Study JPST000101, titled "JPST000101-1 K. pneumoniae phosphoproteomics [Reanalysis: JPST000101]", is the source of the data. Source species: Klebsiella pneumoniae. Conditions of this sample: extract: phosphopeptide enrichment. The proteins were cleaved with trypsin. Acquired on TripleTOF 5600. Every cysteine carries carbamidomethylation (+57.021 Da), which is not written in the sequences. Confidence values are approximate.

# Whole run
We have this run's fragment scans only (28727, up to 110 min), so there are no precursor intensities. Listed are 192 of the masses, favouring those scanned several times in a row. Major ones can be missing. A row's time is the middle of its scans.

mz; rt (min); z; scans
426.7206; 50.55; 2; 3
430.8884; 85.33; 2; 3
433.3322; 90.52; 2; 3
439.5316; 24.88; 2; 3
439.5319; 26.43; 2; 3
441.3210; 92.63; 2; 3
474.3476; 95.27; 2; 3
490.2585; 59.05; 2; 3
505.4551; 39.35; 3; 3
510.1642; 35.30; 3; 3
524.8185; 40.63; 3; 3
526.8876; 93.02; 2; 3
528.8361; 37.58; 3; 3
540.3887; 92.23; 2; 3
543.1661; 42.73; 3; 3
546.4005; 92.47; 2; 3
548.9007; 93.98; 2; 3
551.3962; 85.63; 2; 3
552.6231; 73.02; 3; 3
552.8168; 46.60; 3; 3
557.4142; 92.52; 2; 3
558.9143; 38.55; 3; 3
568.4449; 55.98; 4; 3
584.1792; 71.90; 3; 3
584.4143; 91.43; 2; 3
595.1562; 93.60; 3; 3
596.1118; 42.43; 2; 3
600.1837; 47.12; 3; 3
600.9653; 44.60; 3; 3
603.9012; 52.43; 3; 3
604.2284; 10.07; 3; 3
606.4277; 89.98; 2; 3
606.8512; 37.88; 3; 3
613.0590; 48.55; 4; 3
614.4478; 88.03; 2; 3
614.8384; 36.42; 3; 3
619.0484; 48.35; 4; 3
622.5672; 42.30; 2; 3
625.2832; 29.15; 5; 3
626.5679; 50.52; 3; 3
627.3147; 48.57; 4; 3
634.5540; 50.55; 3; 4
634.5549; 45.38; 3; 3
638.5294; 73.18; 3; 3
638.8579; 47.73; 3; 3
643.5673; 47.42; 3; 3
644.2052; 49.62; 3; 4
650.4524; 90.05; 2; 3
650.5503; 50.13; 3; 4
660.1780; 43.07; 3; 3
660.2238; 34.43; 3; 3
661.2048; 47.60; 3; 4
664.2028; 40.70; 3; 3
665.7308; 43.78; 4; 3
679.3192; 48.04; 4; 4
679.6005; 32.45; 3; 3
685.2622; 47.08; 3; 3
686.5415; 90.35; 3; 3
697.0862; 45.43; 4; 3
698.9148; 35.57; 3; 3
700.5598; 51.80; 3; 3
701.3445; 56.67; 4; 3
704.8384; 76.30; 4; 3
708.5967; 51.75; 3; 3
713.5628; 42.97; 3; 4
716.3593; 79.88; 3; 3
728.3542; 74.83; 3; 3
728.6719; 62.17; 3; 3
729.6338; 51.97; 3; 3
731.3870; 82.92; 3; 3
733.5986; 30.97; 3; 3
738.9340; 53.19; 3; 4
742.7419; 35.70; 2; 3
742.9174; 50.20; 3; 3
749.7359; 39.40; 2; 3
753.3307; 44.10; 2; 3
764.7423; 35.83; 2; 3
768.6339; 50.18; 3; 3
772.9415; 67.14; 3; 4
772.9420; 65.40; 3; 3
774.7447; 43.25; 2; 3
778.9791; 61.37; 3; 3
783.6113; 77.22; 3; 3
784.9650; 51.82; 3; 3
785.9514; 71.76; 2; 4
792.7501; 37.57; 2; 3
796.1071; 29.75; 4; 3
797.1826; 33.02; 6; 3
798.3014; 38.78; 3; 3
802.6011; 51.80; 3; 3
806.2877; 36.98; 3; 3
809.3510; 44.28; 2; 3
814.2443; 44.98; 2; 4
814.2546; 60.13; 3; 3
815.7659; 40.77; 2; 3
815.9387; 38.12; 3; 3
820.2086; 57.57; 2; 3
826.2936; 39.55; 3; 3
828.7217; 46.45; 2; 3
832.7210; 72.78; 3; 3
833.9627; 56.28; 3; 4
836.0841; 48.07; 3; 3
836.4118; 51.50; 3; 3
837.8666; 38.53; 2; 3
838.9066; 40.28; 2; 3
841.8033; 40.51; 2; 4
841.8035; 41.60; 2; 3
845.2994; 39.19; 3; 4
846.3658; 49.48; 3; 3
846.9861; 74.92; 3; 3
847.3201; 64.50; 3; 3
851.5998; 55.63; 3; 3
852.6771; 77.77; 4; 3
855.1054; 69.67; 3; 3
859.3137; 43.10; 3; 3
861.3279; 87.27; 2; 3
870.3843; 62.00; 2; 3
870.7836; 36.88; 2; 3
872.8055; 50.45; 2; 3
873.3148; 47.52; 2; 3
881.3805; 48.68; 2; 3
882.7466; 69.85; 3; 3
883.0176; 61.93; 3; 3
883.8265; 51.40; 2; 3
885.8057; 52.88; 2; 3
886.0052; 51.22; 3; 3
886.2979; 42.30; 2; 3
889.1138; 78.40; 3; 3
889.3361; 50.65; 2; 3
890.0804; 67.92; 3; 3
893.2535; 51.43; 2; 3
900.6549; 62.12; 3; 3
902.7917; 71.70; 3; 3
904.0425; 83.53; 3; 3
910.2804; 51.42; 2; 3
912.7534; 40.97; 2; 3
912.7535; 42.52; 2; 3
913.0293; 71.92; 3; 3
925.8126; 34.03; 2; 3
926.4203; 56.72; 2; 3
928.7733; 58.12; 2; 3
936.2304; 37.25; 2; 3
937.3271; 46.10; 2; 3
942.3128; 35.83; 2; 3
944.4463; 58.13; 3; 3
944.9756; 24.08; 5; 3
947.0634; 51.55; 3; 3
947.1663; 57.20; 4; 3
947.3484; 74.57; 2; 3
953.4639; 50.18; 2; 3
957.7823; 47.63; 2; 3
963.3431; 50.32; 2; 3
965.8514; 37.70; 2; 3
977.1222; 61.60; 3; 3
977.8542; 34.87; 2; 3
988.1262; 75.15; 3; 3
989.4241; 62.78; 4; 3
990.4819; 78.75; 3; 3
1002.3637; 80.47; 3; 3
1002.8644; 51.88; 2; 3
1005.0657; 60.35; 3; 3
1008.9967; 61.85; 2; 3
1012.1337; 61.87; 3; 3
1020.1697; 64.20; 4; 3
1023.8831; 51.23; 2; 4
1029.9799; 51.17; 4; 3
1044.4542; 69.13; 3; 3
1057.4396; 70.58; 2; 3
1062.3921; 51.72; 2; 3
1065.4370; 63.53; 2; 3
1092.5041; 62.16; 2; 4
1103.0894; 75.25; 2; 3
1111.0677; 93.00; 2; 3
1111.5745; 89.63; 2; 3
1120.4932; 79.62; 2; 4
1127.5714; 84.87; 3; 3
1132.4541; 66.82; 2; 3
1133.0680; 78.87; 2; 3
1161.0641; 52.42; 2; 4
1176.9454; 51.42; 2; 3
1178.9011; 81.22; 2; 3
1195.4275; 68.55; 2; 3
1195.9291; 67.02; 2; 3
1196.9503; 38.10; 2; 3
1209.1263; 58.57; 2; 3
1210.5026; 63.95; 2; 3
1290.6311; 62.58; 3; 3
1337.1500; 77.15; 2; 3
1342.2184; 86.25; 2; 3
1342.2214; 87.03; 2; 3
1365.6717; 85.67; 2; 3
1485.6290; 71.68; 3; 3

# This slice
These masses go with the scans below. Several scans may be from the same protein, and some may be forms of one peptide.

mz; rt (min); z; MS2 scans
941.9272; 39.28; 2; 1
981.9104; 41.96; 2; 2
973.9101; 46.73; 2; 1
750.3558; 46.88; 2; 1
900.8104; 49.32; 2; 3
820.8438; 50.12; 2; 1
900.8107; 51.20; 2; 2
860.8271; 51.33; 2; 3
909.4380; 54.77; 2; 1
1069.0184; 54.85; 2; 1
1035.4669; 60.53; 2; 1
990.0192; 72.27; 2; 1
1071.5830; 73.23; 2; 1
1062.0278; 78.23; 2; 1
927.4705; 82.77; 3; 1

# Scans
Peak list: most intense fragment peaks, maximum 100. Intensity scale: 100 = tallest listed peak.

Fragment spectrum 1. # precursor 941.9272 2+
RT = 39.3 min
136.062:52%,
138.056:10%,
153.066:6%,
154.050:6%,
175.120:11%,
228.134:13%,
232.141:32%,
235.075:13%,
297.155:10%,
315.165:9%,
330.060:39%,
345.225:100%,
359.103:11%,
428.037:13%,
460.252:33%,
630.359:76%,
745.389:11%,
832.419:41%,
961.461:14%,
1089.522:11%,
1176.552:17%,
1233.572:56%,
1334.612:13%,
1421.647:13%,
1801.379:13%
Call: LNSM[+15.9949]STGSQESDGIDLGR [99%]
Protein: Polysaccharide biosynthesis tyrosine autokinase (FME62_08625, A0AAW9UUP7)
Ion assignments: {"y1": 175.12, "b2": 228.13, "y2": 232.14, "internal-SM[+15.9949]": 235.08, "b3-H2O": 297.16, "b3": 315.17, "y3": 345.23, "y4": 460.25, "y6": 630.36, "y7": 745.39, "y8": 832.42, "y9": 961.46, "y10": 1089.52, "y11": 1176.55, "y12": 1233.57, "y13": 1334.61, "y14": 1421.65}

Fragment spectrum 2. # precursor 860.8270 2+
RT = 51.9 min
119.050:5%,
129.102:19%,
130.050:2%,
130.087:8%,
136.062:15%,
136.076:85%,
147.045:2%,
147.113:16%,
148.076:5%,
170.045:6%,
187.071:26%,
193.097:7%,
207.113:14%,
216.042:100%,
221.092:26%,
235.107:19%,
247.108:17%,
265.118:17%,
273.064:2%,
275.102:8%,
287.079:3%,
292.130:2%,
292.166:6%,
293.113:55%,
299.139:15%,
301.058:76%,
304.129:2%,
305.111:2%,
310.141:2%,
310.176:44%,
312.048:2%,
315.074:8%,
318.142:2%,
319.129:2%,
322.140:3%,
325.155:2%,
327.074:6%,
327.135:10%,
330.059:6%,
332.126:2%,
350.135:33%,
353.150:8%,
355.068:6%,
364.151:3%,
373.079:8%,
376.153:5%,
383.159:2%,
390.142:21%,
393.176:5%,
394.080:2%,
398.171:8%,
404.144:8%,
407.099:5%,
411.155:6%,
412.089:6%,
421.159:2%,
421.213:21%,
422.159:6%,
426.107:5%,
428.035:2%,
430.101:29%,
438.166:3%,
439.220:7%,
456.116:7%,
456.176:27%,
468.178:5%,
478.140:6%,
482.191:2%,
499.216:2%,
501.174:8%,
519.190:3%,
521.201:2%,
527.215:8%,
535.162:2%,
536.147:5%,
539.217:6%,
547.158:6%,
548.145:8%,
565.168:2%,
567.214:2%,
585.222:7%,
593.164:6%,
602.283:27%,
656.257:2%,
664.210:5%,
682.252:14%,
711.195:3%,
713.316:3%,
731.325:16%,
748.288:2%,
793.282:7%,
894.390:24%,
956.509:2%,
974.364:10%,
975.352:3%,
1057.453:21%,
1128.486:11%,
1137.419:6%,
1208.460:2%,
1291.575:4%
Call: YGEY[+79.9663]AYYEYEYK [95%]
Protein: Polysaccharide biosynthesis tyrosine autokinase (FME62_08625, A0AAW9UUP7)
Ion assignments: {"y1-H2O": 129.10, "y1-NH3": 130.09, "imm. Y": 136.08, "y1": 147.11, "a2": 193.10, "imm. Y(ph)": 216.04, "b2": 221.09, "y2-H2O": 292.17, "y2": 310.18, "a3": 322.14, "b3-H2O": 332.13, "b3": 350.14, "internal-AYY": 398.17, "internal-EYE-H2O": 404.14, "internal-GEY[+79.9663]-H2O": 412.09, "y3-H2O": 421.21, "internal-EYE": 422.16, "internal-GEY[+79.9663]": 430.10, "internal-YYE-H2O": 438.17, "y3": 439.22, "internal-YYE": 456.18, "internal-Y[+79.9663]AY": 478.14, "internal-AYYE": 527.22, "a4": 565.17, "internal-YEYE": 585.22, "b4": 593.16, "y4": 602.28, "y5-H2O": 713.32, "y5": 731.33, "y6": 894.39, "y7": 1057.45, "y8": 1128.49}

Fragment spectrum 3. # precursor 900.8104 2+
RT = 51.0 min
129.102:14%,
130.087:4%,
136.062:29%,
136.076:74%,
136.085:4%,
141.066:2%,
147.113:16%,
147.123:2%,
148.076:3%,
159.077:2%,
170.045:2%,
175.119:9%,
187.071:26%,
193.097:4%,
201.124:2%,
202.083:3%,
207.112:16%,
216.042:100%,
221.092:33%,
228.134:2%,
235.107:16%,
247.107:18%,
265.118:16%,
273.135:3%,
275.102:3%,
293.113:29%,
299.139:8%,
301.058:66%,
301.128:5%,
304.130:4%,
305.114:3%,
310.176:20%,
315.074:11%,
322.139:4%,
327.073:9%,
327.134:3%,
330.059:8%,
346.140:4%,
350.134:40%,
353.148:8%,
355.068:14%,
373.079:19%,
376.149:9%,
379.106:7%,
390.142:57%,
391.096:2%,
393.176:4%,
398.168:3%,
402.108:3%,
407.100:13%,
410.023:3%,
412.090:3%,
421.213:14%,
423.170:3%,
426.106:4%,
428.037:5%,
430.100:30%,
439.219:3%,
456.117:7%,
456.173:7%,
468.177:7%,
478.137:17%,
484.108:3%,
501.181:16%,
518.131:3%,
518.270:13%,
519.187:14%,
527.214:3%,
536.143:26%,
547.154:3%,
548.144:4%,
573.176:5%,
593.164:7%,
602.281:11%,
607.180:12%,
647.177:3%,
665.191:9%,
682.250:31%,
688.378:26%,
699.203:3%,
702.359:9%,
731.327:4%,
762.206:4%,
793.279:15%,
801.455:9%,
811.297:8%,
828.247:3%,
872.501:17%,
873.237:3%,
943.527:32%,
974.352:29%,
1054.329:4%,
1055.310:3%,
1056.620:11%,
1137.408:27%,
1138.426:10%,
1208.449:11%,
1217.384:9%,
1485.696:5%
Call: YGEY[+79.9663]AYYEYEY[+79.9663]K [50%]; else YGEY[+79.9663]AYYEY[+79.9663]EYK [25%]; else Y[+79.9663]GEYAYYEYEY[+79.9663]K [15%]; else Y[+79.9663]GEYAYYEY[+79.9663]EYK [5%]
Protein: Polysaccharide biosynthesis tyrosine autokinase (FME62_08625, A0AAW9UUP7)
Ion assignments, taking the likeliest candidate: {"y1-H2O": 129.10, "y1-NH3": 130.09, "imm. Y": 136.08, "y1": 147.11, "a2": 193.10, "imm. Y(ph)": 216.04, "b2": 221.09, "a3": 322.14, "b3": 350.13, "y2": 390.14, "internal-AYY": 398.17, "internal-GEY[+79.9663]-H2O": 412.09, "internal-GEY[+79.9663]": 430.10, "internal-YYE": 456.17, "internal-Y[+79.9663]AY": 478.14, "y3-H2O": 501.18, "internal-YEY[+79.9663]-H2O": 518.13, "y3": 519.19, "internal-AYYE": 527.21, "internal-YEY[+79.9663]": 536.14, "b4": 593.16, "internal-EY[+79.9663]AY": 607.18, "y4": 682.25, "y5-H2O": 793.28, "y5": 811.30, "y6": 974.35, "y7": 1137.41, "y8": 1208.45}

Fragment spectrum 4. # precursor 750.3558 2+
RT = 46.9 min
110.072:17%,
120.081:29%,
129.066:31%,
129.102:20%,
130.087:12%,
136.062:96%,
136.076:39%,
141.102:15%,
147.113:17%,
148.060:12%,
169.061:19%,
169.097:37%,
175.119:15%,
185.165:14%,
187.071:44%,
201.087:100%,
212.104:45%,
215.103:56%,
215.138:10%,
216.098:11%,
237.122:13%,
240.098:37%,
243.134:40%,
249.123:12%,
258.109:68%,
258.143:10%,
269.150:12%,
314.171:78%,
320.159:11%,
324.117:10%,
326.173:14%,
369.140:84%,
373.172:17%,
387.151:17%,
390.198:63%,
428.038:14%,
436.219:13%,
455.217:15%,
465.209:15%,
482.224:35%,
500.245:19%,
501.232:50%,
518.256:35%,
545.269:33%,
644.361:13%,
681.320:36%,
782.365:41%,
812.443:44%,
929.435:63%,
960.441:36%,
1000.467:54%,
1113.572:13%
Call: EGAELAFTYQNEK [99%]
Protein: Enoyl-[acyl-carrier-protein] reductase [NADH] (fabI, A6T7Z6)
Ion assignments: {"imm. F": 120.08, "internal-GA": 129.07, "y1-H2O": 129.10, "y1-NH3": 130.09, "imm. Y": 136.08, "y1": 147.11, "b2-H2O": 169.06, "b2": 187.07, "internal-AE": 201.09, "internal-EL-CO": 215.14, "b3-H2O": 240.10, "internal-EL": 243.13, "internal-FT": 249.12, "b3": 258.11, "y2-H2O": 258.14, "internal-AEL": 314.17, "internal-AFT": 320.16, "b4-H2O": 369.14, "y3-NH3": 373.17, "b4": 387.15, "y3": 390.20, "b5-H2O": 482.22, "y4-H2O": 500.25, "y4-NH3": 501.23, "y4": 518.26, "y5": 681.32, "y6": 782.37, "y7": 929.44, "y8": 1000.47}

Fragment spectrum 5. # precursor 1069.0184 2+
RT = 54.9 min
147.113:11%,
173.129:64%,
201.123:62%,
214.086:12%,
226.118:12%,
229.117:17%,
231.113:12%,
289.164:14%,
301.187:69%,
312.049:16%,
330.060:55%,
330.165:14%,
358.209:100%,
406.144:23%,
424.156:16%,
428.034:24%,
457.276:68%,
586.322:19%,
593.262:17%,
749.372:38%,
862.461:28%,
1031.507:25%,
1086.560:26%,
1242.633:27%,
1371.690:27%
Call: TVEFM[+15.9949]AAEGVSHLYEVGPGK [99%]
Protein: Malonyl CoA-acyl carrier protein transacylase (fabD_2, A0A0C7KGN8)
Ion assignments: {"y1": 147.11, "a2": 173.13, "b2": 201.12, "internal-VE": 229.12, "y3": 301.19, "b3": 330.17, "y4": 358.21, "internal-EFM[+15.9949]-H2O": 406.14, "internal-EFM[+15.9949]": 424.16, "y5": 457.28, "y6": 586.32, "y8": 862.46, "y10": 1086.56, "y13": 1371.69}

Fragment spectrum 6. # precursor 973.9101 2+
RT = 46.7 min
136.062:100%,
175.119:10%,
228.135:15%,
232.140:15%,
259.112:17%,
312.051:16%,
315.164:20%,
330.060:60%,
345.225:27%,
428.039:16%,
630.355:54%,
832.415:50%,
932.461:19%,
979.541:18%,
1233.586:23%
Compared with scan 1, the neutral mass is about 63.97 Da heavier. Shared peaks include that scan's b2, b3, y1, y2, y3, y6 and y8.
Call: LNSMS[+79.9663]TGSQESDGIDLGR [55%]; else LNSMST[+79.9663]GSQESDGIDLGR [20%]; else LNSMSTGS[+79.9663]QESDGIDLGR [5%]
Protein: Polysaccharide biosynthesis tyrosine autokinase (FME62_08625, A0AAW9UUP7)
Ion assignments, taking the likeliest candidate: {"y1": 175.12, "b2": 228.14, "y2": 232.14, "b3": 315.16, "y3": 345.23, "y6": 630.36, "y8": 832.42}

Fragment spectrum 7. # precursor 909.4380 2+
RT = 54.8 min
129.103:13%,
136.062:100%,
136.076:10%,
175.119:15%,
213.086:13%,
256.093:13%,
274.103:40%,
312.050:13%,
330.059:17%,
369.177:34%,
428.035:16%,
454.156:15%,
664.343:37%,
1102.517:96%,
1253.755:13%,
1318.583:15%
Call: DGTLISEPPEDFQVDR [90%]
Protein: Histidine biosynthesis bifunctional protein HisB (hisB, A0A377TW07)
Ion assignments: {"y1": 175.12, "b3-H2O": 256.09, "b3": 274.10, "b4-H2O": 369.18, "y5": 664.34, "y9": 1102.52, "y11": 1318.58}

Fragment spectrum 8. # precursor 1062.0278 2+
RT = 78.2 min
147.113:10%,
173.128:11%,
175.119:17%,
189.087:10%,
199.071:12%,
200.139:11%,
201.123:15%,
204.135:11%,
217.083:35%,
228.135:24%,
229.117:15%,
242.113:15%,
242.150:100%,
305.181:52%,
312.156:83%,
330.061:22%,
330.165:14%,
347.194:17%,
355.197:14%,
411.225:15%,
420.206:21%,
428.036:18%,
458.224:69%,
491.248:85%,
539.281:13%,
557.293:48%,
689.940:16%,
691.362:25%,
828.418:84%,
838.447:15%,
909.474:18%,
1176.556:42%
Call: DTLQVLSDLNDAFTVADTGK [99%]
Protein: Polysaccharide biosynthesis tyrosine autokinase (FME62_08625, A0AAW9UUP7)
Ion assignments: {"y1": 147.11, "internal-LS-CO": 173.13, "a2": 189.09, "b2-H2O": 199.07, "internal-QV-CO": 200.14, "internal-LS": 201.12, "y2": 204.14, "b2": 217.08, "internal-QV": 228.14, "internal-DL": 229.12, "internal-LQ": 242.15, "y3": 305.18, "b3-H2O": 312.16, "b3": 330.17, "y4": 420.21, "b4": 458.22, "y5": 491.25, "b5-H2O": 539.28, "b5": 557.29, "y7": 691.36, "y8": 838.45, "y9": 909.47}

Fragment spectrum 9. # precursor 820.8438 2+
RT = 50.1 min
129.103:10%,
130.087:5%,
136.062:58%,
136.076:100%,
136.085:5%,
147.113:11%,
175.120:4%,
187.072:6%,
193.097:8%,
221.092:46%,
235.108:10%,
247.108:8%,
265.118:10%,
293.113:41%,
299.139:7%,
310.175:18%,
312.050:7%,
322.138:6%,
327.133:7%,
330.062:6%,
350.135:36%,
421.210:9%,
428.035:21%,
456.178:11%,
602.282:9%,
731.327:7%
Against scan 2, this peptide measures about 79.97 Da lighter. Shared peaks include scan 2's b2, b3, y1, y2, y4 and y5.
Call: YGEYAYYEYEYK [99%]
Protein: Polysaccharide biosynthesis tyrosine autokinase (FME62_08625, A0AAW9UUP7)
Ion assignments: {"y1-H2O": 129.10, "y1-NH3": 130.09, "imm. Y": 136.08, "y1": 147.11, "internal-GE": 187.07, "a2": 193.10, "b2": 221.09, "internal-YA": 235.11, "internal-EY-CO": 265.12, "internal-EY": 293.11, "internal-YY-CO": 299.14, "y2": 310.18, "a3": 322.14, "internal-YY": 327.13, "b3": 350.14, "y3-H2O": 421.21, "internal-YYE": 456.18, "y4": 602.28, "y5": 731.33}

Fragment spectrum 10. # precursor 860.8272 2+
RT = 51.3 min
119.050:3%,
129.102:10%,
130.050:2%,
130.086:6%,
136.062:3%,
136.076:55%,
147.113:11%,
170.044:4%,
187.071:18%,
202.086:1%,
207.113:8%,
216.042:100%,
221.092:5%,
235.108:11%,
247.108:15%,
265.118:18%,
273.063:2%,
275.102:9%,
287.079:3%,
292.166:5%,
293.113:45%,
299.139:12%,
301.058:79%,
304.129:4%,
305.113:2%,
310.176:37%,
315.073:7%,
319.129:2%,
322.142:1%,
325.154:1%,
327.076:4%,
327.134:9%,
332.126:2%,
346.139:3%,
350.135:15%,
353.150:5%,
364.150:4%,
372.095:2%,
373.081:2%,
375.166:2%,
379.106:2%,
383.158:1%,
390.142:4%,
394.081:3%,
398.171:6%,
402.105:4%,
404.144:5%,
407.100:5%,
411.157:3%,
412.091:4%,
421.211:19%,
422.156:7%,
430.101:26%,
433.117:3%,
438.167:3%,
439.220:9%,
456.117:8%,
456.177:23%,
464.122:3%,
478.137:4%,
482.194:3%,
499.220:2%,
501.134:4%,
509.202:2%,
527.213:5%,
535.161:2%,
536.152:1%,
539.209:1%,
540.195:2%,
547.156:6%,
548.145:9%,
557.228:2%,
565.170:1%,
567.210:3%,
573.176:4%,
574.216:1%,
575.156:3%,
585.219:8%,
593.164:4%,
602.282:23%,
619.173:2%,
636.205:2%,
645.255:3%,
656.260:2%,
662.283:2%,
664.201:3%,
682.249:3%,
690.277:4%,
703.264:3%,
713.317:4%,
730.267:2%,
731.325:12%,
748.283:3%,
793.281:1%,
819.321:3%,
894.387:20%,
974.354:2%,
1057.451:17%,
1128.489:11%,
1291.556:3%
Same precursor as scan 2. The peaks in common include scan 2's y1, y2, y3, y4, y5, y6, y7 and y8.
Call: YGEY[+79.9663]AYYEYEYK [55%]; else Y[+79.9663]GEYAYYEYEYK [45%]
Protein: Polysaccharide biosynthesis tyrosine autokinase (FME62_08625, A0AAW9UUP7)
Ion assignments, taking the likeliest candidate: {"y1-H2O": 129.10, "y1-NH3": 130.09, "imm. Y": 136.08, "y1": 147.11, "imm. Y(ph)": 216.04, "b2": 221.09, "y2-H2O": 292.17, "y2": 310.18, "a3": 322.14, "b3-H2O": 332.13, "b3": 350.14, "internal-AYY": 398.17, "internal-EYE-H2O": 404.14, "internal-GEY[+79.9663]-H2O": 412.09, "y3-H2O": 421.21, "internal-EYE": 422.16, "internal-GEY[+79.9663]": 430.10, "internal-YYE-H2O": 438.17, "y3": 439.22, "internal-YYE": 456.18, "internal-Y[+79.9663]AY": 478.14, "internal-GEY[+79.9663]A": 501.13, "internal-AYYE": 527.21, "a4": 565.17, "b4-H2O": 575.16, "internal-YEYE": 585.22, "b4": 593.16, "y4": 602.28, "a5": 636.21, "b5": 664.20, "y5-H2O": 713.32, "y5": 731.33, "y6": 894.39, "y7": 1057.45, "y8": 1128.49}

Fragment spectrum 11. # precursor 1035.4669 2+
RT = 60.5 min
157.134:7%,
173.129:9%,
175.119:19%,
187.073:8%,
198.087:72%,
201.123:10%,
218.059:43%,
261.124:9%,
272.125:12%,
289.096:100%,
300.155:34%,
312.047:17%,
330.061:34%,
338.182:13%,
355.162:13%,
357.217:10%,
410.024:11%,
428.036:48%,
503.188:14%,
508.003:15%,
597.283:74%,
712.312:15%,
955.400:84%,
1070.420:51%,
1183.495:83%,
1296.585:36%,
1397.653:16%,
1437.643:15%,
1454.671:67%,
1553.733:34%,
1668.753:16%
Call: GCAIDVGTIIDNEDCVYR [99%]
Protein: DUF406 domain-containing protein (Q6294_08440, A0AAW8AC21)
Ion assignments: {"y1": 175.12, "b2": 218.06, "internal-DVG": 272.13, "b3": 289.10, "internal-AID": 300.16, "y2": 338.18, "y4": 597.28, "y5": 712.31, "y7": 955.40, "y8": 1070.42, "y9": 1183.50, "y10": 1296.59, "y11": 1397.65, "y12-NH3": 1437.64, "y12": 1454.67, "y13": 1553.73, "y14": 1668.75}

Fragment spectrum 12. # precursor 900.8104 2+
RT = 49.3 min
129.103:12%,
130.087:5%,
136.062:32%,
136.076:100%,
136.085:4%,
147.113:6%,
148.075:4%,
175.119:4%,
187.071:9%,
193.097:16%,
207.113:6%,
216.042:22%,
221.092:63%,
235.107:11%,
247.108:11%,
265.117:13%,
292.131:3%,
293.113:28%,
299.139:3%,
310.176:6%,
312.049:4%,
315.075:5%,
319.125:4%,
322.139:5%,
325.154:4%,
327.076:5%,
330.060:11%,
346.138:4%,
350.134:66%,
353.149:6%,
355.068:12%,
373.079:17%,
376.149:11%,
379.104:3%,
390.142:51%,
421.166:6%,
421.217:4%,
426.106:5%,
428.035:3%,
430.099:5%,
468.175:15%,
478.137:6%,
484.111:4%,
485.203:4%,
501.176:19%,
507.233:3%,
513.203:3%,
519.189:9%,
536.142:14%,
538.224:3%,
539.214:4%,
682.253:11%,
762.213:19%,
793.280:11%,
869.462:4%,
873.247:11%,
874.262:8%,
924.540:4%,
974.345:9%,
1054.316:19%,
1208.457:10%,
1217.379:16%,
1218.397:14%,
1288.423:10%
Against scan 2, the neutral mass is about 79.97 Da heavier. The peaks in common include scan 2's b2, b3 and y1. Moved by the same mass: that scan's y2 to 390.14, y3 to 519.19.
Call: YGEYAYYEY[+79.9663]EY[+79.9663]K [65%]; else YGEYAYY[+79.9663]EYEY[+79.9663]K [20%]; else YGEYAY[+79.9663]YEYEY[+79.9663]K [10%]
Protein: Polysaccharide biosynthesis tyrosine autokinase (FME62_08625, A0AAW9UUP7)
Ion assignments, taking the likeliest candidate: {"y1-H2O": 129.10, "y1-NH3": 130.09, "imm. Y": 136.08, "y1": 147.11, "internal-GE": 187.07, "a2": 193.10, "internal-YA-CO": 207.11, "imm. Y(ph)": 216.04, "b2": 221.09, "internal-YA": 235.11, "internal-EY-CO": 265.12, "internal-EY": 293.11, "a3": 322.14, "b3": 350.13, "internal-EY[+79.9663]-H2O": 355.07, "internal-EY[+79.9663]": 373.08, "y2": 390.14, "a4": 485.20, "y3-H2O": 501.18, "b4": 513.20, "y3": 519.19, "internal-YEY[+79.9663]": 536.14, "y4": 762.21, "y5-H2O": 873.25, "y6": 1054.32, "y7": 1217.38, "y8": 1288.42}

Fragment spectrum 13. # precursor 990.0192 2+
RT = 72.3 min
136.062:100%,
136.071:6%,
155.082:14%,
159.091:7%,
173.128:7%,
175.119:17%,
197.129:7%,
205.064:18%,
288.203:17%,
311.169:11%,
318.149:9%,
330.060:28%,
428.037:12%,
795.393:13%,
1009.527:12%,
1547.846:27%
Call: GM[+15.9949]LNPGSALLTLSYLGAER [90%]
Protein: Enoyl-[acyl-carrier-protein] reductase [NADH] (fabI, A6T7Z6)
Ion assignments: {"y1": 175.12, "b2": 205.06, "b3": 318.15, "y7": 795.39, "y9": 1009.53, "y15": 1547.85}

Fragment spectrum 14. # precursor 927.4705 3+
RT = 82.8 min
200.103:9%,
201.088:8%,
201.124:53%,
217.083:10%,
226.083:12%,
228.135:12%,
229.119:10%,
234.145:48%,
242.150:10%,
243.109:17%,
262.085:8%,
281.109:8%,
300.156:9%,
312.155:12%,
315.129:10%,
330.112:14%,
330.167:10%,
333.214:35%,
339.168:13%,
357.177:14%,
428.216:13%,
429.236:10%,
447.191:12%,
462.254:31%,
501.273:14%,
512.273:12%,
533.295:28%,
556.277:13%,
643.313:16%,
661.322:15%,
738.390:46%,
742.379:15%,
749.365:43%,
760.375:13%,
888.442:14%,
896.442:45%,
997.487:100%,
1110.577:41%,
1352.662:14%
Call: SLLDTMVQLDAQINQLTFSEAEVSK [99%]
Protein: Polysaccharide biosynthesis tyrosine autokinase (FME62_08625, A0AAW9UUP7)
Ion assignments: {"internal-AQ": 200.10, "internal-EA": 201.09, "b2": 201.12, "internal-DT": 217.08, "internal-VQ": 228.14, "internal-LD": 229.12, "y2": 234.15, "internal-QL": 242.15, "internal-NQ": 243.11, "internal-LDA": 300.16, "internal-LDT-H2O": 312.16, "internal-DAQ": 315.13, "internal-LDT": 330.17, "y3": 333.21, "internal-QLD": 357.18, "internal-QLDA": 428.22, "b4": 429.24, "internal-DTMV": 447.19, "y4": 462.25, "b5-H2O": 512.27, "y5": 533.30, "b6-H2O": 643.31, "b6": 661.32, "b7-H2O": 742.38, "y7": 749.37, "b8": 888.44, "y8": 896.44, "y9": 997.49, "y10": 1110.58, "y12": 1352.66}

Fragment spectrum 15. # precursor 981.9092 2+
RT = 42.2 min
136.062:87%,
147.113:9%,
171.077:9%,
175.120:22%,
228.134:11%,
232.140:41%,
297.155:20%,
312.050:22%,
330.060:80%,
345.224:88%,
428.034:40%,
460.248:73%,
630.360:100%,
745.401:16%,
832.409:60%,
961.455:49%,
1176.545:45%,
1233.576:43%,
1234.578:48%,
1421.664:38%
Relative to scan 1, the neutral mass is about 79.96 Da heavier. Recurring here: scan 1's y3, y4, y6, y8, y9, y11, y12 and y14.
Call: LNS[+79.9663]M[+15.9949]STGSQESDGIDLGR [95%]
Protein: Polysaccharide biosynthesis tyrosine autokinase (FME62_08625, A0AAW9UUP7)
Ion assignments: {"y1": 175.12, "b2": 228.13, "y2": 232.14, "b3-H3PO4": 297.16, "y3": 345.22, "y4": 460.25, "y6": 630.36, "y8": 832.41, "y9": 961.46, "y11": 1176.55, "y12": 1233.58, "y12 iso1": 1234.58, "y14": 1421.66}

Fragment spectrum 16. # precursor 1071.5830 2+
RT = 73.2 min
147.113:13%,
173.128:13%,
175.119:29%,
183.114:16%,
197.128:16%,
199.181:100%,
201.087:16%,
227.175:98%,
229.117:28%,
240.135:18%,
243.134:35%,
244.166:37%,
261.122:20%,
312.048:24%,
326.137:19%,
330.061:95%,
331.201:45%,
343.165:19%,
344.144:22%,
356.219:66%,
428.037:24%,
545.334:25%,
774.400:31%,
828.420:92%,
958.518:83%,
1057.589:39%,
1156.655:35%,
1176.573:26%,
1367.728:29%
Call: LLEVDSSLEVVAINDLTSPK [99%]
Protein: Glyceraldehyde-3-phosphate dehydrogenase (gapA, A6T8L2)
Ion assignments: {"y1": 147.11, "a2": 199.18, "b2": 227.18, "internal-EV": 229.12, "internal-LE": 243.13, "y2": 244.17, "internal-EVD-H2O": 326.14, "y3": 331.20, "internal-EVD": 344.14, "b3": 356.22, "y5": 545.33, "y7": 774.40, "y9": 958.52, "y10": 1057.59, "y11": 1156.66}

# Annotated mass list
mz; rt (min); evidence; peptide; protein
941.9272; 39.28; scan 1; LNSM[+15.9949]STGSQESDGIDLGR; Polysaccharide biosynthesis tyrosine autokinase (A0AAW9UUP7)
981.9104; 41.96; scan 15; LNS[+79.9663]M[+15.9949]STGSQESDGIDLGR; Polysaccharide biosynthesis tyrosine autokinase (A0AAW9UUP7)
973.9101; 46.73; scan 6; LNSMS[+79.9663]TGSQESDGIDLGR (site uncertain); Polysaccharide biosynthesis tyrosine autokinase (A0AAW9UUP7)
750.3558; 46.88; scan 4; EGAELAFTYQNEK; fabI
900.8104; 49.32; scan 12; YGEYAYYEY[+79.9663]EY[+79.9663]K (site uncertain); Polysaccharide biosynthesis tyrosine autokinase (A0AAW9UUP7)
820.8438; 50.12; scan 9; YGEYAYYEYEYK; Polysaccharide biosynthesis tyrosine autokinase (A0AAW9UUP7)
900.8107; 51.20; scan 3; YGEY[+79.9663]AYYEYEY[+79.9663]K (site uncertain); Polysaccharide biosynthesis tyrosine autokinase (A0AAW9UUP7)
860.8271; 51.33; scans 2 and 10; YGEY[+79.9663]AYYEYEYK; Polysaccharide biosynthesis tyrosine autokinase (A0AAW9UUP7)
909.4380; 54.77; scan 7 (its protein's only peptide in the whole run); DGTLISEPPEDFQVDR; hisB (rests on one peptide)
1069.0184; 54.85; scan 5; TVEFM[+15.9949]AAEGVSHLYEVGPGK; Malonyl CoA-acyl carrier protein transacylase (A0A0C7KGN8)
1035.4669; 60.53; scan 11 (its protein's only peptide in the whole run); GCAIDVGTIIDNEDCVYR; DUF406 domain-containing protein (A0AAW8AC21) (rests on one peptide)
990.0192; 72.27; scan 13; GM[+15.9949]LNPGSALLTLSYLGAER; fabI
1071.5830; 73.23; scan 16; LLEVDSSLEVVAINDLTSPK; gapA
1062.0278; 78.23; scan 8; DTLQVLSDLNDAFTVADTGK; Polysaccharide biosynthesis tyrosine autokinase (A0AAW9UUP7)
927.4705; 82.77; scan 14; SLLDTMVQLDAQINQLTFSEAEVSK; Polysaccharide biosynthesis tyrosine autokinase (A0AAW9UUP7)

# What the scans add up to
- Scans 1, 2, 3, 6, 8, 9, 10, 12, 14 and 15: 4 peptides of Polysaccharide biosynthesis tyrosine autokinase (FME62_08625, A0AAW9UUP7). These scans cover residues 5-22, 206-225, 308-332 and 703-714 of its 717 residues.
- Scans 4 and 13: 2 peptides of Enoyl-[acyl-carrier-protein] reductase [NADH] (fabI, A6T7Z6). These scans cover residues 31-43 and 133-151 of its 262 residues.